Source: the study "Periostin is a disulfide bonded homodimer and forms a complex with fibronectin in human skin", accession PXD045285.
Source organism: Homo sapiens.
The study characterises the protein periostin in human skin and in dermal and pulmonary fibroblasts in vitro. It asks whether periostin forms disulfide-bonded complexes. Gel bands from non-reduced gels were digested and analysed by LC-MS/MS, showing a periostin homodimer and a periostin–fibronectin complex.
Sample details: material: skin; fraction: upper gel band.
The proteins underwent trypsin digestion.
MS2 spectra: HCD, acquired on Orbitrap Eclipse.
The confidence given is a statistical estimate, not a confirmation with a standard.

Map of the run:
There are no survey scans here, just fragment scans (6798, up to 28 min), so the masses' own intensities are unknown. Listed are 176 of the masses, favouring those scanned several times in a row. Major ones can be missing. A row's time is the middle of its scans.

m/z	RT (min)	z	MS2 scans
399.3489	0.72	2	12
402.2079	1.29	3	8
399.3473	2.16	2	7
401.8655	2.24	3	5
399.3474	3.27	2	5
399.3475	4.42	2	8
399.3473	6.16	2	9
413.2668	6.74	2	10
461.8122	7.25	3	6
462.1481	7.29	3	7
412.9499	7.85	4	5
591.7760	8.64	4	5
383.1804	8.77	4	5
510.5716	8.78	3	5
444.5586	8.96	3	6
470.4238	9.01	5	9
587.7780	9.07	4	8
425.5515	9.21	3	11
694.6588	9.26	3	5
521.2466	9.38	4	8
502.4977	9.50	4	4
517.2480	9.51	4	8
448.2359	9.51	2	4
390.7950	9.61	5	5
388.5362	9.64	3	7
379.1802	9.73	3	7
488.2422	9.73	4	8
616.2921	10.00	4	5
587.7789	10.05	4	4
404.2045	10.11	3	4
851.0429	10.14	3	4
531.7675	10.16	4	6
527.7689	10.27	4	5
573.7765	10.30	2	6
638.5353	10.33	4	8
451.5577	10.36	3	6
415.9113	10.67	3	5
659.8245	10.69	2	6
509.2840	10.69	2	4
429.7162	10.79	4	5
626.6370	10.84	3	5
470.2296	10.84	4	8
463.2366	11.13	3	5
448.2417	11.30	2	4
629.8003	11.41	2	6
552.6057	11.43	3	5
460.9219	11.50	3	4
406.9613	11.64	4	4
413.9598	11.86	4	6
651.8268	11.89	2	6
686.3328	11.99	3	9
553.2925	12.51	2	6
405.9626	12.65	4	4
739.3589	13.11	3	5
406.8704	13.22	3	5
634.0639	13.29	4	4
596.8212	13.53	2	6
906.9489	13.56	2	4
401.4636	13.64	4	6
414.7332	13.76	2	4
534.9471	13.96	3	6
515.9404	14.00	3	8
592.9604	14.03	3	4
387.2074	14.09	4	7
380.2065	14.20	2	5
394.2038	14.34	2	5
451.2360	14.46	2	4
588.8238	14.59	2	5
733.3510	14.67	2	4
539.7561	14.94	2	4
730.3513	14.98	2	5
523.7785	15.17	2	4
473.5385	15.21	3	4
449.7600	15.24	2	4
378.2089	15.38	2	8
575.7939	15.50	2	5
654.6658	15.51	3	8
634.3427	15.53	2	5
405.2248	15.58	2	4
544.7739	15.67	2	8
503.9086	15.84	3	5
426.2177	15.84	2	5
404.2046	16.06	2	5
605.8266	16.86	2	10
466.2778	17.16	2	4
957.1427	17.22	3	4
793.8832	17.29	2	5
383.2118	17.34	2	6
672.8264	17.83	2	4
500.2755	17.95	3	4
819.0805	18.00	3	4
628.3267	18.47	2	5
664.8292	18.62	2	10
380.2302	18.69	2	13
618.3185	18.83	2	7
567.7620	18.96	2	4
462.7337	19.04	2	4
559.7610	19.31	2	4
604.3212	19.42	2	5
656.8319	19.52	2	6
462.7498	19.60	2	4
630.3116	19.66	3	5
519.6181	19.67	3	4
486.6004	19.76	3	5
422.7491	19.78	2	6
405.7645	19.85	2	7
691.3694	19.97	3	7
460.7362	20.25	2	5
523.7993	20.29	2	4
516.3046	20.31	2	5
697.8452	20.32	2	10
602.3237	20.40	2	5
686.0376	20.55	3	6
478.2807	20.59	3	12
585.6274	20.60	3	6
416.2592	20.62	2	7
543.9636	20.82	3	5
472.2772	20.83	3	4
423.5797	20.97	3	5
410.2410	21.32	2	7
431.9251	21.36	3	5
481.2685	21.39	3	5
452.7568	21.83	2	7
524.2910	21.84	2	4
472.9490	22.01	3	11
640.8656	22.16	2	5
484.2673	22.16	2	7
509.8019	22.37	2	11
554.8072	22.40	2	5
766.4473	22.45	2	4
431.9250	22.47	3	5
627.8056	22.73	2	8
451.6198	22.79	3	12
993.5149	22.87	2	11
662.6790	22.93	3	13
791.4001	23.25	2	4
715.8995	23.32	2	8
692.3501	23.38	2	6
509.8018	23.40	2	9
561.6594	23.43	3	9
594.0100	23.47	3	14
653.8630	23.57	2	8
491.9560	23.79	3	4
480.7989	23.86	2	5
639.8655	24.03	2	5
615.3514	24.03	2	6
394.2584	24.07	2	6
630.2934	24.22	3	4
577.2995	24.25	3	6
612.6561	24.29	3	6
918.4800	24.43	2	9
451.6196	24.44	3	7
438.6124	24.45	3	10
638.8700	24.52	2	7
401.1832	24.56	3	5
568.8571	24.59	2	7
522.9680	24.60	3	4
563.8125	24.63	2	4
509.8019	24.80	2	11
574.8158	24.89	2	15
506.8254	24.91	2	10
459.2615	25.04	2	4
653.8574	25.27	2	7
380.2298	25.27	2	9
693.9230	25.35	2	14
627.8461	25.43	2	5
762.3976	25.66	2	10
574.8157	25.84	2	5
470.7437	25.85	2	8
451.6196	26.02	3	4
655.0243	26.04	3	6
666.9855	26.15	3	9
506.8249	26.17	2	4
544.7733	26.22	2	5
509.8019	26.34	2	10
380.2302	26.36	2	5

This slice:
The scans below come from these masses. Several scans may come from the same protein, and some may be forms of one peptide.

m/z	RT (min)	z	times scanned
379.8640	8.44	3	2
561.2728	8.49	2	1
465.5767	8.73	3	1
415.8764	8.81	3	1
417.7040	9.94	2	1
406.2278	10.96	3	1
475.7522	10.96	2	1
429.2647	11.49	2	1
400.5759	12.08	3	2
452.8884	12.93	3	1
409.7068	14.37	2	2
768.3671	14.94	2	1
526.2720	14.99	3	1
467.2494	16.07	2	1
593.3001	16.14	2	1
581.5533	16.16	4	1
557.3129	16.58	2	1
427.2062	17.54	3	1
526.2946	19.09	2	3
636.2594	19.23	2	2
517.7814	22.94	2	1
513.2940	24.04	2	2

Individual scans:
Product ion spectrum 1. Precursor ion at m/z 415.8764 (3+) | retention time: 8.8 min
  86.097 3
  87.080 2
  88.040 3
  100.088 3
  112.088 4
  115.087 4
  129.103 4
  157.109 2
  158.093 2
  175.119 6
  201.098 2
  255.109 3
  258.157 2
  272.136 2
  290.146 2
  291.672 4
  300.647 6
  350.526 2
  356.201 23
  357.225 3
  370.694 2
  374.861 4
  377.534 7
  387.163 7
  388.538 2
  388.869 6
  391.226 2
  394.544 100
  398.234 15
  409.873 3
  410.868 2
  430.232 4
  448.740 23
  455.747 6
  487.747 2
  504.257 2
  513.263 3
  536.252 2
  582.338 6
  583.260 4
Labelled peaks: {"a1": 88.040, "imm. R-NH3": 112.088, "y1-H2O": 157.109, "y1-NH3": 158.093, "y1": 175.119, "b2-NH3": 255.109, "y2-CH4SO": 258.157, "b2": 272.136, "b5^2+": 300.647, "y3-CH4SO": 357.225, "y9^3+": 377.534, "b3": 387.163, "precursor-CH4SO^3+": 394.544, "y7-CH4SO^2+": 398.234, "precursor-H2O^3+": 409.873, "y7^2+": 430.232, "y8-CH4SO^2+": 455.747, "y8^2+": 487.747, "b9^2+": 536.252, "y5-CH4SO": 582.338, "b5-NH3": 583.260}
Proposed sequence: DRDGRPQVM[Oxidation]R, high, 90%
Protein: Tenascin-X (TNXB, P22105)

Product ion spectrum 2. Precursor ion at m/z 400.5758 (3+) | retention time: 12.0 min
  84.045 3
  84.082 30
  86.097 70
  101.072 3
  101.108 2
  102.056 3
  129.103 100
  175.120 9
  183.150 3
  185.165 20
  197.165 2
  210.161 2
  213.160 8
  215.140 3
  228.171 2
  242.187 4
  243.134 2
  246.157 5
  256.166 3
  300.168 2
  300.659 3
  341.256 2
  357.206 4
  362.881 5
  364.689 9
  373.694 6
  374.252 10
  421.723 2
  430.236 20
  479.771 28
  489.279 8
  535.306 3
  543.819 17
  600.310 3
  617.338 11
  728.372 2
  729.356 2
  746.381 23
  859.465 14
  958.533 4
Labelled peaks: {"imm. E-H2O": 84.045, "imm. K-NH3": 84.082, "imm. L/I": 86.097, "imm. Q": 101.072, "imm. K": 101.108, "imm. E": 102.056, "y1": 175.120, "int(VL-CO)": 185.165, "int(VL)": 213.160, "int(LE-CO)": 215.140, "int(KV)": 228.171, "b2": 242.187, "int(LE)": 243.134, "y2": 246.157, "y5-H2O^2+": 300.168, "y5-NH3^2+": 300.659, "b3": 341.256, "y9^3+": 362.881, "y6-H2O^2+": 364.689, "y6^2+": 373.694, "y3": 374.252, "y7-NH3^2+": 421.723, "y7^2+": 430.236, "y8^2+": 479.771, "y4": 489.279, "y9-NH3^2+": 535.306, "y9^2+": 543.819, "y5-NH3": 600.310, "y5": 617.338, "y6-H2O": 728.372, "y6-NH3": 729.356, "y6": 746.381, "y7": 859.465, "y8": 958.533}
Proposed sequence: IKVLEQDKAR, very high, 99%
Protein: Desmoplakin (DSP, P15924)

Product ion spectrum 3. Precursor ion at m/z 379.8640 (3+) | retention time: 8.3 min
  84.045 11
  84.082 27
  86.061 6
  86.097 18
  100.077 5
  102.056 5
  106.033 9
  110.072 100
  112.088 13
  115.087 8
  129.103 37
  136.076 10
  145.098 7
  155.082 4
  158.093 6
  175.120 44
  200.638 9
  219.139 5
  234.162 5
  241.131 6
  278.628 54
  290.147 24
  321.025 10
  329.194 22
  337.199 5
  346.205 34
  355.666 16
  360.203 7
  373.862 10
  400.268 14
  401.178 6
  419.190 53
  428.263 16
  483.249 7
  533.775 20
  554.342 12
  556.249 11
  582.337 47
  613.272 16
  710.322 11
Labelled peaks: {"imm. E-H2O": 84.045, "imm. E": 102.056, "imm. H": 110.072, "imm. R-NH3": 112.088, "a2": 145.098, "b2-H2O": 155.082, "y1-NH3": 158.093, "y1": 175.120, "y4^2+": 278.628, "y2": 290.147, "b3": 329.194, "y6^2+": 355.666, "b7^2+": 360.203, "precursor-H2O^3+": 373.862, "a4": 400.268, "y3-H2O": 401.178, "y3": 419.190, "b4": 428.263, "y8^2+": 483.249, "y9^2+": 533.775, "a6": 554.342, "y4": 556.249, "b6": 582.337, "y5": 613.272, "y6": 710.322}
Proposed sequence: ATRVPGHEDR, very high, 99%
Protein: Tenascin-X (TNXB, P22105)

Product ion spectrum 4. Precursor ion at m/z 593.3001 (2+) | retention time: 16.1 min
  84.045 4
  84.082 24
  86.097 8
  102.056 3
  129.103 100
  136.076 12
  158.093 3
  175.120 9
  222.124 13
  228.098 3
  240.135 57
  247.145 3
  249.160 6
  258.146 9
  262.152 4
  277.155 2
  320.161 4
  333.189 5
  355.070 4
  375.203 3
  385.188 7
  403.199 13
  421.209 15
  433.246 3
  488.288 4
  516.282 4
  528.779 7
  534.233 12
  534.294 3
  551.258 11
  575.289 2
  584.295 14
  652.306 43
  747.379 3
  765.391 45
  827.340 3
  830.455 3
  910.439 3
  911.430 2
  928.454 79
Labelled peaks: {"imm. E-H2O": 84.045, "imm. K-NH3": 84.082, "imm. L/I": 86.097, "a1": 102.056, "imm. Y": 136.076, "y1-NH3": 158.093, "y1": 175.120, "b2-H2O": 240.135, "int(YL-CO)": 249.160, "b2": 258.146, "y2": 262.152, "int(YL)": 277.155, "y3": 333.189, "b3-H2O": 403.199, "b3": 421.209, "b4-H2O": 516.282, "y8^2+": 528.779, "y4-NH3": 534.233, "b4": 534.294, "y4": 551.258, "precursor-H2O^2+": 584.295, "y5": 652.306, "y6-H2O": 747.379, "y6": 765.391, "y7-H2O": 910.439, "y7-NH3": 911.430, "y7": 928.454}
Proposed sequence: EKYLTW[Dioxidation]ASR, high, 90%
Protein: Immunoglobulin heavy constant alpha 1 (IGHA1, P01876) (or a close relative)

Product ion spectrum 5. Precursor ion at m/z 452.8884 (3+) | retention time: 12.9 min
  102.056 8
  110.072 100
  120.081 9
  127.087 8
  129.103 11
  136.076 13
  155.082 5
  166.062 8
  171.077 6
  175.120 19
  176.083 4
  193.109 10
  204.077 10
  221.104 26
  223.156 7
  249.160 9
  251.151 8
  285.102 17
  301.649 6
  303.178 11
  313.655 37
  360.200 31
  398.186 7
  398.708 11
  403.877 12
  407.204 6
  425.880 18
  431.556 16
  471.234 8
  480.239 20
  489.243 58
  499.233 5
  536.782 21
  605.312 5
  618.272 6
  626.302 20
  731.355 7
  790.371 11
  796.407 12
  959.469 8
Labelled peaks: {"imm. E": 102.056, "imm. H": 110.072, "imm. Y": 136.076, "y1": 175.120, "b2-CH4SO": 221.104, "int(HL-CO)": 223.156, "int(HL)": 251.151, "b2": 285.102, "y2": 303.178, "y5^2+": 313.655, "y3": 360.200, "b3": 398.186, "y7^2+": 398.708, "y10^3+": 403.877, "precursor-CH4SO^3+": 431.556, "y4-H2O": 471.234, "y8^2+": 480.239, "y4": 489.243, "b8^2+": 499.233, "y9^2+": 536.782, "y10^2+": 605.312, "b5": 618.272, "y5": 626.302, "b6": 731.355, "y7": 796.407, "y8": 959.469}
Proposed sequence: M[Oxidation]HLYGLHEGQR, very high, 99%
Protein: Tenascin-X (TNXB, P22105)

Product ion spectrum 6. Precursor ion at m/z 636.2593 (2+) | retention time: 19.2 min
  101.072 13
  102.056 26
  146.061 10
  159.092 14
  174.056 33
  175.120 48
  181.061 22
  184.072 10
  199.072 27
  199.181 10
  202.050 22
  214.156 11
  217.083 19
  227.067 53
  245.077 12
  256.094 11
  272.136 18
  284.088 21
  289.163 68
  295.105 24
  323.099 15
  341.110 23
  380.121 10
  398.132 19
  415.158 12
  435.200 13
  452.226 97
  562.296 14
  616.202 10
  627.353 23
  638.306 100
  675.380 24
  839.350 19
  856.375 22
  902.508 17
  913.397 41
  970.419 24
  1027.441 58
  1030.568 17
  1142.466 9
Labelled peaks: {"a1": 102.056, "imm. W": 159.092, "y1": 175.120, "a2": 217.083, "b2-H2O": 227.067, "b2": 245.077, "y2-NH3": 272.136, "b3-H2O": 284.088, "y2": 289.163, "b4-H2O": 341.110, "b5-H2O": 398.132, "y3-NH3": 435.200, "y3": 452.226, "b6-H2O": 616.202, "y4": 638.306, "y5-NH3": 839.350, "y5": 856.375, "y6": 913.397, "y7": 970.419, "y8": 1027.441, "y9": 1142.466}
Proposed sequence: EDGGGW[Dioxidation]WYNR, high, 90%
Protein: Fibrinogen beta chain (FGB, P02675)

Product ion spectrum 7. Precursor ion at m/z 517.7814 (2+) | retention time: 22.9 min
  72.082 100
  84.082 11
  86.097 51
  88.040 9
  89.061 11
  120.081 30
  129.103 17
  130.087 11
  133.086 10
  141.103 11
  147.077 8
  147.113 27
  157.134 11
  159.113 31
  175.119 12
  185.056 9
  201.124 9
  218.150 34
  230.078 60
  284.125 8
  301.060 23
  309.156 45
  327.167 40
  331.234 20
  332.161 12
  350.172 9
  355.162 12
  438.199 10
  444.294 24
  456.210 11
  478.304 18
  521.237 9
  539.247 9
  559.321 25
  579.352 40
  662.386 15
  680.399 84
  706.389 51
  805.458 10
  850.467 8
Labelled peaks: {"imm. V": 72.082, "imm. K-NH3": 84.082, "imm. L/I": 86.097, "imm. F": 120.081, "y1-H2O": 129.103, "y1-NH3": 130.087, "y1": 147.113, "y2-NH3": 201.124, "y2": 218.150, "a4": 327.167, "y3": 331.234, "int(TTF-H2O)": 332.161, "int(TTF)": 350.172, "b4": 355.162, "b5-H2O": 438.199, "b5": 456.210, "y4": 478.304, "b6-H2O": 539.247, "y5": 579.352, "y6-H2O": 662.386, "y6": 680.399}
Proposed sequence: [Gln->pyro-Glu]-QGSVTTFLAK, very high, 99%
Protein: Fibulin-2 (FBLN2, P98095)
Probable co-eluting peptide: DNVFDGLVR (2+), giving y1 175.119, b2 230.078, y4 444.294, y5 559.321, y6 706.389, y7 805.458

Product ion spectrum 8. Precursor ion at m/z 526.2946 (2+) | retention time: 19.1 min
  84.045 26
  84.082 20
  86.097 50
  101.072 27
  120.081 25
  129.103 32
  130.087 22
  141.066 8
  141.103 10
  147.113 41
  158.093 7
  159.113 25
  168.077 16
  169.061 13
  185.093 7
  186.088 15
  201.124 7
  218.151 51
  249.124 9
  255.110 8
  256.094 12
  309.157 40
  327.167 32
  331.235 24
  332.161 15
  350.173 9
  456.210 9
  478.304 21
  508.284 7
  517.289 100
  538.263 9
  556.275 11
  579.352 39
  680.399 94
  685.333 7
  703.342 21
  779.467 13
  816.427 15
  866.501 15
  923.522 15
Compared with scan 7, this peptide measures about 17.03 Da heavier. The peaks in common include scan 7's y1, y2, y3, y4, y5 and y6.
Labelled peaks: {"imm. Q-NH3": 84.045, "imm. K-NH3": 84.082, "imm. L/I": 86.097, "a1": 101.072, "imm. F": 120.081, "y1-H2O": 129.103, "y1-NH3": 130.087, "y1": 147.113, "a2": 158.093, "b2-H2O": 168.077, "b2-NH3": 169.061, "b2": 186.088, "y2-NH3": 201.124, "y2": 218.151, "int(TF)": 249.124, "b3-H2O": 255.110, "b3-NH3": 256.094, "y3": 331.235, "int(TTF-H2O)": 332.161, "int(TTF)": 350.173, "b5-NH3": 456.210, "y4": 478.304, "precursor-H2O^2+": 517.289, "b6-H2O": 556.275, "y5": 579.352, "y6": 680.399, "b7-H2O": 703.342, "y7": 779.467, "b8-H2O": 816.427, "y8": 866.501, "y9": 923.522}
Proposed sequence: QGSVTTFLAK, very high, 99%
Protein: Fibulin-2 (FBLN2, P98095)

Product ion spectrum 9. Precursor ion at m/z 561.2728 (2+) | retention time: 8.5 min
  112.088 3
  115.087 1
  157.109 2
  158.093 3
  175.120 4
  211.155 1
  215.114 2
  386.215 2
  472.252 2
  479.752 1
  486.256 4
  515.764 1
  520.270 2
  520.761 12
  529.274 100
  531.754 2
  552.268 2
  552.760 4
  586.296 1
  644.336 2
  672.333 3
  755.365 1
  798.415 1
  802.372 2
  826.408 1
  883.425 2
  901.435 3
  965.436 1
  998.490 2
Labelled peaks: {"imm. R-NH3": 112.088, "y1-H2O": 157.109, "y1-NH3": 158.093, "y1": 175.120, "y2-NH3": 215.114, "y4-CH4SO": 386.215, "b4": 472.252, "precursor-CH4SO^2+": 529.274, "precursor-H2O^2+": 552.268, "precursor-NH3^2+": 552.760, "y6-CH4SO": 586.296, "a6": 644.336, "b6": 672.333, "b7-CH4SO": 755.365, "y8-CH4SO": 802.372, "b8-CH4SO": 826.408, "b9-CH4SO": 883.425, "y9-CH4SO": 901.435, "y9": 965.436}
Proposed sequence: RVSEAEM[Oxidation]AGR, high, 90%
Protein: Fibulin-2 (FBLN2, P98095)

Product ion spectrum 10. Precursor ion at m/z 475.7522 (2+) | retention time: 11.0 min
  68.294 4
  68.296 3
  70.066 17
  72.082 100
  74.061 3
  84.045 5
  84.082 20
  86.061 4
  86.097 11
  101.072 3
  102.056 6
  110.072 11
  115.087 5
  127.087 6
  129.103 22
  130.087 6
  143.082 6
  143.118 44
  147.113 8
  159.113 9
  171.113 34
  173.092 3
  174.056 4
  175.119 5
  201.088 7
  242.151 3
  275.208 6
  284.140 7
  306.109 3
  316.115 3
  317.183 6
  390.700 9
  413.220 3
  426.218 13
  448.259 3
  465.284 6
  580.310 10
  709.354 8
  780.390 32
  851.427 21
Labelled peaks: {"imm. V": 72.082, "imm. E-H2O": 84.045, "imm. K-NH3": 84.082, "imm. E": 102.056, "int(AA-CO)": 115.087, "y1-H2O": 129.103, "y1-NH3": 130.087, "int(AA)": 143.082, "a2": 143.118, "y1": 147.113, "b2": 171.113, "int(AE-CO)": 173.092, "int(AE)": 201.088, "b3": 242.151, "y2": 275.208, "int(DW[Trp->Kynurenin])": 306.109, "int(AED)": 316.115, "y6^2+": 390.700, "y7^2+": 426.218, "y3-NH3": 448.259, "y3": 465.284, "y4": 580.310, "y5": 709.354, "y6": 780.390, "y7": 851.427}
Proposed sequence: VAAEDW[Trp->Kynurenin]KK, high, 90%
Protein: Immunoglobulin heavy constant alpha 1 (IGHA1, P01876) (or a close relative)

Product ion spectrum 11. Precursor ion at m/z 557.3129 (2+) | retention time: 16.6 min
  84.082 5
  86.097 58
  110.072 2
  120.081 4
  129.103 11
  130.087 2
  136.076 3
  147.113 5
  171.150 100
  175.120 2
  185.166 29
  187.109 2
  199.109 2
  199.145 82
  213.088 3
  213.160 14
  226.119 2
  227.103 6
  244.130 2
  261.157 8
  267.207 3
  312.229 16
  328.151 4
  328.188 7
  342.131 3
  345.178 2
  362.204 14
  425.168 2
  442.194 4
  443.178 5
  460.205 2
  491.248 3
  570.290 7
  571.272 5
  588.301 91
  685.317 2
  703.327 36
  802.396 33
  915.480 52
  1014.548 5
Labelled peaks: {"imm. K-NH3": 84.082, "imm. L/I": 86.097, "y1-H2O": 129.103, "y1-NH3": 130.087, "y1": 147.113, "a2": 171.150, "int(VI-CO)": 185.166, "int(PE-CO)": 199.109, "b2": 199.145, "int(DP)": 213.088, "int(VI)": 213.160, "int(PE)": 227.103, "y2-NH3": 244.130, "y2": 261.157, "b3": 312.229, "int(PET)": 328.151, "int(IVD)": 328.188, "int(DPE)": 342.131, "y3-NH3": 345.178, "y3": 362.204, "int(PETN)": 442.194, "int(DPET)": 443.178, "y4": 491.248, "y5-H2O": 570.290, "y5-NH3": 571.272, "y5": 588.301, "y6-H2O": 685.317, "y6": 703.327, "y7": 802.396, "y8": 915.480, "y9": 1014.548}
Proposed sequence: VVIVDPETNK, very high, 99%
Protein: Desmoplakin (DSP, P15924)

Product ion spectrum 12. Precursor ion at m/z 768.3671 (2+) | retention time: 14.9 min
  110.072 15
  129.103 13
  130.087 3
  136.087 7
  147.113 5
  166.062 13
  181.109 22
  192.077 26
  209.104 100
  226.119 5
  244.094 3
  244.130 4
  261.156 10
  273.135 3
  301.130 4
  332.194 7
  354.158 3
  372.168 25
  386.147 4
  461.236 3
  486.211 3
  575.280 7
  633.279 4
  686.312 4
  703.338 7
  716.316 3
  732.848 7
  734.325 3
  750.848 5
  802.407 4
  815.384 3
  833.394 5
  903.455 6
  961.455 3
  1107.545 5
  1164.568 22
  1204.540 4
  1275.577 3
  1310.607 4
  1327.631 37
Labelled peaks: {"imm. H": 110.072, "y1-H2O": 129.103, "y1-NH3": 130.087, "y1": 147.113, "a2": 181.109, "b2": 209.104, "int(NE)": 244.094, "y2-NH3": 244.130, "y2": 261.156, "int(HY-CO)": 273.135, "int(HY)": 301.130, "y3": 332.194, "b3-H2O": 354.158, "b3": 372.168, "y4": 461.236, "b5": 486.211, "y5": 575.280, "b6": 633.279, "y6-NH3": 686.312, "y6": 703.338, "b7-H2O": 716.316, "y13^2+": 732.848, "b7": 734.325, "y7": 802.407, "b8-H2O": 815.384, "b8": 833.394, "y8": 903.455, "b9": 961.455, "y10": 1107.545, "y11": 1164.568, "b11": 1204.540, "b12": 1275.577, "y12-NH3": 1310.607, "y12": 1327.631}
Proposed sequence: AHYGGFTVQNEANK, very high, 99%
Protein: Fibrinogen beta chain (FGB, P02675)

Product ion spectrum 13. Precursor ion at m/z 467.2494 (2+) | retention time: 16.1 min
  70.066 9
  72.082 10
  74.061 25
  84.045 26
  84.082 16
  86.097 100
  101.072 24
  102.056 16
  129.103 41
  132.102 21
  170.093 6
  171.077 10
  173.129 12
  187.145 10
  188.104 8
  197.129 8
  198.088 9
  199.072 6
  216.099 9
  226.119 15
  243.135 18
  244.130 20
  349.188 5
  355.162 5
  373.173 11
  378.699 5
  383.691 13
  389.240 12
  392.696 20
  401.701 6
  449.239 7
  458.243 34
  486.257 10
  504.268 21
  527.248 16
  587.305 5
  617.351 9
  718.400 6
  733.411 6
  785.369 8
Labelled peaks: {"imm. T": 74.061, "imm. E-H2O": 84.045, "imm. K-NH3": 84.082, "imm. L/I": 86.097, "a1": 101.072, "imm. E": 102.056, "y1": 132.102, "a2": 188.104, "b2-H2O": 198.088, "b2-NH3": 199.072, "b2": 216.099, "y2-H2O": 243.135, "int(DK)": 244.130, "int(DKE-H2O)": 355.162, "int(DKE)": 373.173, "y3": 389.240, "b7-H2O^2+": 392.696, "b7^2+": 401.701, "precursor-H2O^2+": 458.243, "y4-H2O": 486.257, "y4": 504.268, "b5-H2O": 527.248, "y5": 617.351, "y6": 718.400, "b7-NH3": 785.369}
Proposed sequence: QSTLDKEL, very high, 99%
Protein: C4b-binding protein alpha chain (C4BPA, P04003)

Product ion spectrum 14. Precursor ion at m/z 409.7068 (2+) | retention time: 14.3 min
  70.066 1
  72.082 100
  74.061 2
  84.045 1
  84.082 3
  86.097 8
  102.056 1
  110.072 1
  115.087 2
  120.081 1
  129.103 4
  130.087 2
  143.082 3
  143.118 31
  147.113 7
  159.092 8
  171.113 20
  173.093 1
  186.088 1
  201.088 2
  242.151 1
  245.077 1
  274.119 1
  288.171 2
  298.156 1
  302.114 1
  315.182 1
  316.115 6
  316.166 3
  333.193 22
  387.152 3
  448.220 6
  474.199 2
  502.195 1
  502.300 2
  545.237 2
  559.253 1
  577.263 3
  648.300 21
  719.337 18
Compared with scan 10, this peptide measures about 132.09 Da lighter. Recurring here: that scan's b2, b3 and y1. Shifted by that mass: that scan's y3 to 333.193 (y2 here), y4 to 448.220 (y3 here), y5 to 577.263 (y4 here), y6 to 648.300 (y5 here), y7 to 719.337 (y6 here).
Labelled peaks: {"imm. V": 72.082, "imm. E-H2O": 84.045, "imm. K-NH3": 84.082, "imm. E": 102.056, "int(AA-CO)": 115.087, "y1-H2O": 129.103, "y1-NH3": 130.087, "int(AA)": 143.082, "a2": 143.118, "y1": 147.113, "imm. W": 159.092, "b2": 171.113, "int(AE-CO)": 173.093, "int(AE)": 201.088, "b3": 242.151, "int(ED)": 245.077, "int(DW-CO)": 274.119, "int(DW)": 302.114, "y2-H2O": 315.182, "int(AED)": 316.115, "y2-NH3": 316.166, "y2": 333.193, "int(AAED)": 387.152, "y3": 448.220, "int(AEDW)": 502.195, "y4-H2O": 559.253, "y4": 577.263, "y5": 648.300, "y6": 719.337}
Proposed sequence: VAAEDWK, very high, 99%
Protein: Immunoglobulin heavy constant alpha 1 (IGHA1, P01876) (or a close relative)

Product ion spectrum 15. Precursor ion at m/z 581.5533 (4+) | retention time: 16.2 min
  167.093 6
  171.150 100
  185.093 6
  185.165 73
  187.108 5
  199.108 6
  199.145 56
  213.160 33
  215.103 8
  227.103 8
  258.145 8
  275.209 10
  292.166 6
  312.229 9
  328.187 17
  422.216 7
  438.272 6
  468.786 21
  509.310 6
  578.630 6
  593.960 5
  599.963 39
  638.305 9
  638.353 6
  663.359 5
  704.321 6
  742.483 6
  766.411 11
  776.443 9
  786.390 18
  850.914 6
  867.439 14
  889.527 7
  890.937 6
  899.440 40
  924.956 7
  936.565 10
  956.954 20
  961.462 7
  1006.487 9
Labelled peaks: {"a2": 171.150, "int(VI-CO)": 185.165, "int(SV)": 187.108, "int(PE-CO)": 199.108, "b2": 199.145, "int(VI)": 213.160, "int(VD)": 215.103, "int(PE)": 227.103, "int(KE)": 258.145, "y2": 275.209, "int(YK)": 292.166, "b3": 312.229, "int(IVD)": 328.187, "y3": 438.272, "y4": 509.310, "y15^3+": 599.963, "y16^3+": 638.305, "y5": 638.353, "y6": 766.411, "y13^2+": 786.390, "y14^2+": 850.914, "y15-CH4SO^2+": 867.439, "y15^2+": 899.440, "y16-CH4SO^2+": 924.956, "y16^2+": 956.954, "y17^2+": 1006.487}
Proposed sequence: VVIVDPETNKEM[Oxidation]SVQEAYKK, very high, 99%
Protein: Desmoplakin (DSP, P15924)

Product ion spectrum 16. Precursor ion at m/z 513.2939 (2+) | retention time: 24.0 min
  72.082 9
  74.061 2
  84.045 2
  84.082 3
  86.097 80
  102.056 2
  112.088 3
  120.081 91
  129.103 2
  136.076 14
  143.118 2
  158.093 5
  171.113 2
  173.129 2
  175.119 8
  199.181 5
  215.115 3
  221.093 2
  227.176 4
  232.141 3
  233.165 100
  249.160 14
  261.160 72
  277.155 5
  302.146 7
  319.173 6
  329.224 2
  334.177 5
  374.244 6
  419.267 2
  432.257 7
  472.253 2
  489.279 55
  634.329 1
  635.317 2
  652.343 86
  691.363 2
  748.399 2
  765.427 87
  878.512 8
Labelled peaks: {"imm. L/I": 86.097, "imm. R-NH3": 112.088, "imm. F": 120.081, "imm. Y": 136.076, "int(GL-CO)": 143.118, "y1-NH3": 158.093, "int(GL)": 171.113, "y1": 175.119, "int(LL-CO)": 199.181, "y2-NH3": 215.115, "int(YG)": 221.093, "int(LL)": 227.176, "y2": 232.141, "a2": 233.165, "int(LY-CO)": 249.160, "b2": 261.160, "int(LY)": 277.155, "y3-NH3": 302.146, "y3": 319.173, "int(LYG)": 334.177, "b3": 374.244, "y4": 432.257, "y5-NH3": 472.253, "y5": 489.279, "y6-H2O": 634.329, "y6-NH3": 635.317, "y6": 652.343, "y7-NH3": 748.399, "y7": 765.427, "y8": 878.512}
Proposed sequence: FLLYGLSGR, very high, 99%
Protein: Tenascin-X (TNXB, P22105)

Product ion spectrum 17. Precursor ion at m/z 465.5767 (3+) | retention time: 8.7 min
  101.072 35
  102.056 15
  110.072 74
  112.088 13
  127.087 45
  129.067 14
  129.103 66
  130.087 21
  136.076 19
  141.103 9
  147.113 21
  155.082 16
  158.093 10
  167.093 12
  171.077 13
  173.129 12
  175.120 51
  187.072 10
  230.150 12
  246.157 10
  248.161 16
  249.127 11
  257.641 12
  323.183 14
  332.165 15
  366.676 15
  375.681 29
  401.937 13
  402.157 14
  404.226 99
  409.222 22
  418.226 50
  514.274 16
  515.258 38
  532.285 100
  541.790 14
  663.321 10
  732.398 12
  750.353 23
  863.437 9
Labelled peaks: {"imm. Q": 101.072, "imm. H": 110.072, "imm. R-NH3": 112.088, "a2": 127.087, "b2": 155.082, "y1-NH3": 158.093, "y1": 175.120, "int(AD)": 187.072, "y2": 246.157, "y5-H2O^2+": 257.641, "int(H[Carbamidomethyl]K)": 323.183, "b6^2+": 332.165, "b7-H2O^2+": 366.676, "b7^2+": 375.681, "y4": 404.226, "y5-H2O": 514.274, "y5-NH3": 515.258, "y5": 532.285, "b6": 663.321, "y7": 732.398, "b7": 750.353, "b8": 863.437}
Proposed sequence: GPH[Carbamidomethyl]KADSIQGTAR, very low, 35%; GPHK[Carbamidomethyl]ADSIQGTAR, very low, 25%; [Carbamidomethyl]-GPHKADSIQGTAR, very low, 10%
Protein: Tenascin-X (TNXB, P22105) (or a close relative), if the peptide is right

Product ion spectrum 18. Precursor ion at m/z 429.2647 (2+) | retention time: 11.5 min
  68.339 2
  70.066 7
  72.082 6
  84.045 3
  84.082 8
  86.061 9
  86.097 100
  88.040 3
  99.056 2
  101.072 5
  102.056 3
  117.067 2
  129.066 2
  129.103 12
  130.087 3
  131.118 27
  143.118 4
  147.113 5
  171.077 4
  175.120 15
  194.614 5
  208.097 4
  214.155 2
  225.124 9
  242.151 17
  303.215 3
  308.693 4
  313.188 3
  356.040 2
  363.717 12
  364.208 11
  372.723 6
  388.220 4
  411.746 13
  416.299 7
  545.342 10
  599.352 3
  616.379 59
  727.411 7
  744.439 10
Labelled peaks: {"imm. E-H2O": 84.045, "imm. K-NH3": 84.082, "imm. L/I": 86.097, "imm. Q": 101.072, "imm. E": 102.056, "y1": 175.120, "a2": 214.155, "b2-NH3": 225.124, "b2": 242.151, "y2": 303.215, "y5^2+": 308.693, "b3": 313.188, "y6-H2O^2+": 363.717, "y6-NH3^2+": 364.208, "y6^2+": 372.723, "y3": 416.299, "y4": 545.342, "y5-NH3": 599.352, "y5": 616.379, "y6-NH3": 727.411, "y6": 744.439}
Proposed sequence: LQAEIKR, very high, 99%
Protein: Desmoplakin (DSP, P15924)

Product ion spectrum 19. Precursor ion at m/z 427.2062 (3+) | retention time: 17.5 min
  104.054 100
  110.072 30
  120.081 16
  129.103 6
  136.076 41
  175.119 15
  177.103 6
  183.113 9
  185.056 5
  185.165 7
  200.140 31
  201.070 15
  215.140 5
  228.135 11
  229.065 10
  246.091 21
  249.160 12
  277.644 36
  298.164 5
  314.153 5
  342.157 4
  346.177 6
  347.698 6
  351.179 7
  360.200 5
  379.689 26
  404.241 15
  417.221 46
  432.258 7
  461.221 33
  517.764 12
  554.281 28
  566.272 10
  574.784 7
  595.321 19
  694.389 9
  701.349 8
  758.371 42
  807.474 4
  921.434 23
Labelled peaks: {"imm. M": 104.054, "imm. H": 110.072, "imm. F": 120.081, "imm. Y": 136.076, "y1": 175.119, "int(NL-CO)": 200.140, "int(NL)": 228.135, "b2-NH3": 229.065, "b2": 246.091, "y5^2+": 277.644, "int(GFH)": 342.157, "y6^2+": 351.179, "y3": 360.200, "y7^2+": 379.689, "y4": 417.221, "y8^2+": 461.221, "y9^2+": 517.764, "y5": 554.281, "y10-NH3^2+": 566.272, "y10^2+": 574.784, "y6": 701.349, "y7": 758.371, "y8": 921.434}
Proposed sequence: MNLYGFHGGQR, very high, 99%
Protein: Tenascin-X (TNXB, P22105)

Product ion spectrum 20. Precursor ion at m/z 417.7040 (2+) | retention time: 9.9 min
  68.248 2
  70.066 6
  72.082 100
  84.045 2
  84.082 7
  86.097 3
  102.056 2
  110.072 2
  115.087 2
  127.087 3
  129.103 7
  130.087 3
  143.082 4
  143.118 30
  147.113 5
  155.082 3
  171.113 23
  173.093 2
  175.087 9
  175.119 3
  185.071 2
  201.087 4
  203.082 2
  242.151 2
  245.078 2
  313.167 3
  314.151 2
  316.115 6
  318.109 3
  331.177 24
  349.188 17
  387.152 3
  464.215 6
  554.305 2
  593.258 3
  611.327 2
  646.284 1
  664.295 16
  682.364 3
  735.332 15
Against scan 14, the neutral mass is about 15.99 Da heavier. The peaks in common include scan 14's b2, b3 and y1. Moved by the same mass: that scan's y2 to 349.188, y3 to 464.215, y4 to 593.258, y5 to 664.295, y6 to 735.332.
Labelled peaks: {"imm. V": 72.082, "imm. E-H2O": 84.045, "imm. K-NH3": 84.082, "imm. E": 102.056, "int(AA-CO)": 115.087, "y1-H2O": 129.103, "y1-NH3": 130.087, "int(AA)": 143.082, "a2": 143.118, "y1": 147.113, "b2": 171.113, "int(AE-CO)": 173.093, "int(AE)": 201.087, "b3": 242.151, "int(ED)": 245.078, "int(AED)": 316.115, "int(DW[Oxidation])": 318.109, "y2-H2O": 331.177, "y2": 349.188, "int(AAED)": 387.152, "y3": 464.215, "y4": 593.258, "y5-H2O": 646.284, "y5": 664.295, "y6": 735.332}
Proposed sequence: VAAEDW[Oxidation]K, high, 90%
Protein: Immunoglobulin heavy constant alpha 1 (IGHA1, P01876) (or a close relative)

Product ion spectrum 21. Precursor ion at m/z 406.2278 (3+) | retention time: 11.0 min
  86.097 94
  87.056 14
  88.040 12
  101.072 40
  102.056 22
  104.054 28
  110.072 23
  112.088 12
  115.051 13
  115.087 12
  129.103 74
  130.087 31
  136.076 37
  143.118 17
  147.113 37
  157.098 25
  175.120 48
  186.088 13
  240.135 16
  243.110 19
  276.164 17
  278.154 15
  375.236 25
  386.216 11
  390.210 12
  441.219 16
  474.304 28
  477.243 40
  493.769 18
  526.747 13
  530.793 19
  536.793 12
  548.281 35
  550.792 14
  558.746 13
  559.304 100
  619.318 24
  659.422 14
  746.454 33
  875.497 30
Labelled peaks: {"imm. Q": 101.072, "imm. E": 102.056, "imm. R-NH3": 112.088, "a2": 129.103, "b2": 157.098, "y1": 175.120, "int(GGQ)": 243.110, "y3": 375.236, "y4": 474.304, "y8-NH3^2+": 493.769, "y9^2+": 530.793, "y10-NH3^2+": 550.792, "y10^2+": 559.304, "y5": 659.422, "y6": 746.454, "y7": 875.497}
Proposed sequence: VGGQESK[Carbamidomethyl]VTVR, high, 90%
Protein: Tenascin-X (TNXB, P22105)

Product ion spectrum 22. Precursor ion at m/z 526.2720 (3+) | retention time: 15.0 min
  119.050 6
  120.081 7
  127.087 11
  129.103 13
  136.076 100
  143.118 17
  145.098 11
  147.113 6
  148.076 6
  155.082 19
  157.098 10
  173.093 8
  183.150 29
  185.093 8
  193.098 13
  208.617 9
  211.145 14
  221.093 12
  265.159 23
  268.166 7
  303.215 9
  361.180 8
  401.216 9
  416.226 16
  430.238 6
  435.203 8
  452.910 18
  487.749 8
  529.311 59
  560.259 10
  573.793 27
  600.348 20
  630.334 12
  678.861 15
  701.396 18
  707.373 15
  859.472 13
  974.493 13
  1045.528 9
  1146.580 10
Labelled peaks: {"int(GP-CO)": 127.087, "y1-H2O": 129.103, "imm. Y": 136.076, "int(TA-CO)": 145.098, "y1": 147.113, "int(GP)": 155.082, "int(TA)": 173.093, "int(PL-CO)": 183.150, "a2": 193.098, "int(PL)": 211.145, "b2": 221.093, "y4^2+": 265.159, "int(GPL)": 268.166, "y2": 303.215, "y8^2+": 430.238, "y13^3+": 452.910, "y9^2+": 487.749, "y4": 529.311, "y11^2+": 573.793, "y5": 600.348, "y12^2+": 630.334, "y13^2+": 678.861, "y6": 701.396, "y14^2+": 707.373, "y8": 859.472, "y9": 974.493, "y10": 1045.528, "y11": 1146.580}
Proposed sequence: YGPLTADGTTAPERK, very high, 99%
Protein: Tenascin-X (TNXB, P22105)

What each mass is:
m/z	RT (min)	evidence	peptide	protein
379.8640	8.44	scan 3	ATRVPGHEDR	TNXB
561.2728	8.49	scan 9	RVSEAEM[Oxidation]AGR	FBLN2
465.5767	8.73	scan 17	GPH[Carbamidomethyl]KADSIQGTAR (only a guess)	TNXB (or a close relative), if the peptide is right
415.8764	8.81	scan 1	DRDGRPQVM[Oxidation]R	TNXB
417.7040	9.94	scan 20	VAAEDW[Oxidation]K	IGHA1 (or a close relative)
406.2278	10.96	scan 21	VGGQESK[Carbamidomethyl]VTVR	TNXB
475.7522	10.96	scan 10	VAAEDW[Trp->Kynurenin]KK	IGHA1 (or a close relative)
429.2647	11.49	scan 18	LQAEIKR	DSP
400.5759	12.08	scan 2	IKVLEQDKAR	DSP
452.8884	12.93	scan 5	M[Oxidation]HLYGLHEGQR	TNXB
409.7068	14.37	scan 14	VAAEDWK	IGHA1 (or a close relative)
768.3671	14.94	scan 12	AHYGGFTVQNEANK	FGB
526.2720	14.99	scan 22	YGPLTADGTTAPERK	TNXB
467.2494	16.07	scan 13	QSTLDKEL	C4BPA
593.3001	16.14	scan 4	EKYLTW[Dioxidation]ASR	IGHA1 (or a close relative)
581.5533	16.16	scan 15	VVIVDPETNKEM[Oxidation]SVQEAYKK	DSP
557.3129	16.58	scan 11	VVIVDPETNK	DSP
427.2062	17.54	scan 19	MNLYGFHGGQR	TNXB
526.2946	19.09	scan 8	QGSVTTFLAK	FBLN2
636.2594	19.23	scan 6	EDGGGW[Dioxidation]WYNR	FGB
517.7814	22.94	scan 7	[Gln->pyro-Glu]-QGSVTTFLAK	FBLN2
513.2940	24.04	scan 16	FLLYGLSGR	TNXB

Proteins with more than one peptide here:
- Scans 1, 3, 5, 16, 19, 21 and 22: 7 peptides of Tenascin-X (TNXB, P22105). These scans cover residues 1236-1250, 1438-1448, 2053-2063, 2346-2355, 2568-2578, 2772-2781 and 3421-3429 of its 4244 residues. Scan 17 may belong here too.
- Scans 2, 11, 15 and 18: 4 peptides of Desmoplakin (DSP, P15924). These scans cover residues 1819-1828, 1902-1908 and 2466-2485 of its 2871 residues.
- Scans 4, 10, 14 and 20: 3 peptides of Immunoglobulin heavy constant alpha 1 (IGHA1, P01876). These scans cover residues 274-282 and 300-307 of its 398 residues. Each could also come from a close relative.
- Scans 6 and 12: 2 peptides of Fibrinogen beta chain (FGB, P02675). These scans cover residues 354-367 and 427-436 of its 491 residues.
- Scans 7, 8 and 9: 2 peptides of Fibulin-2 (FBLN2, P98095). These scans cover residues 576-585 and 1165-1174 of its 1184 residues.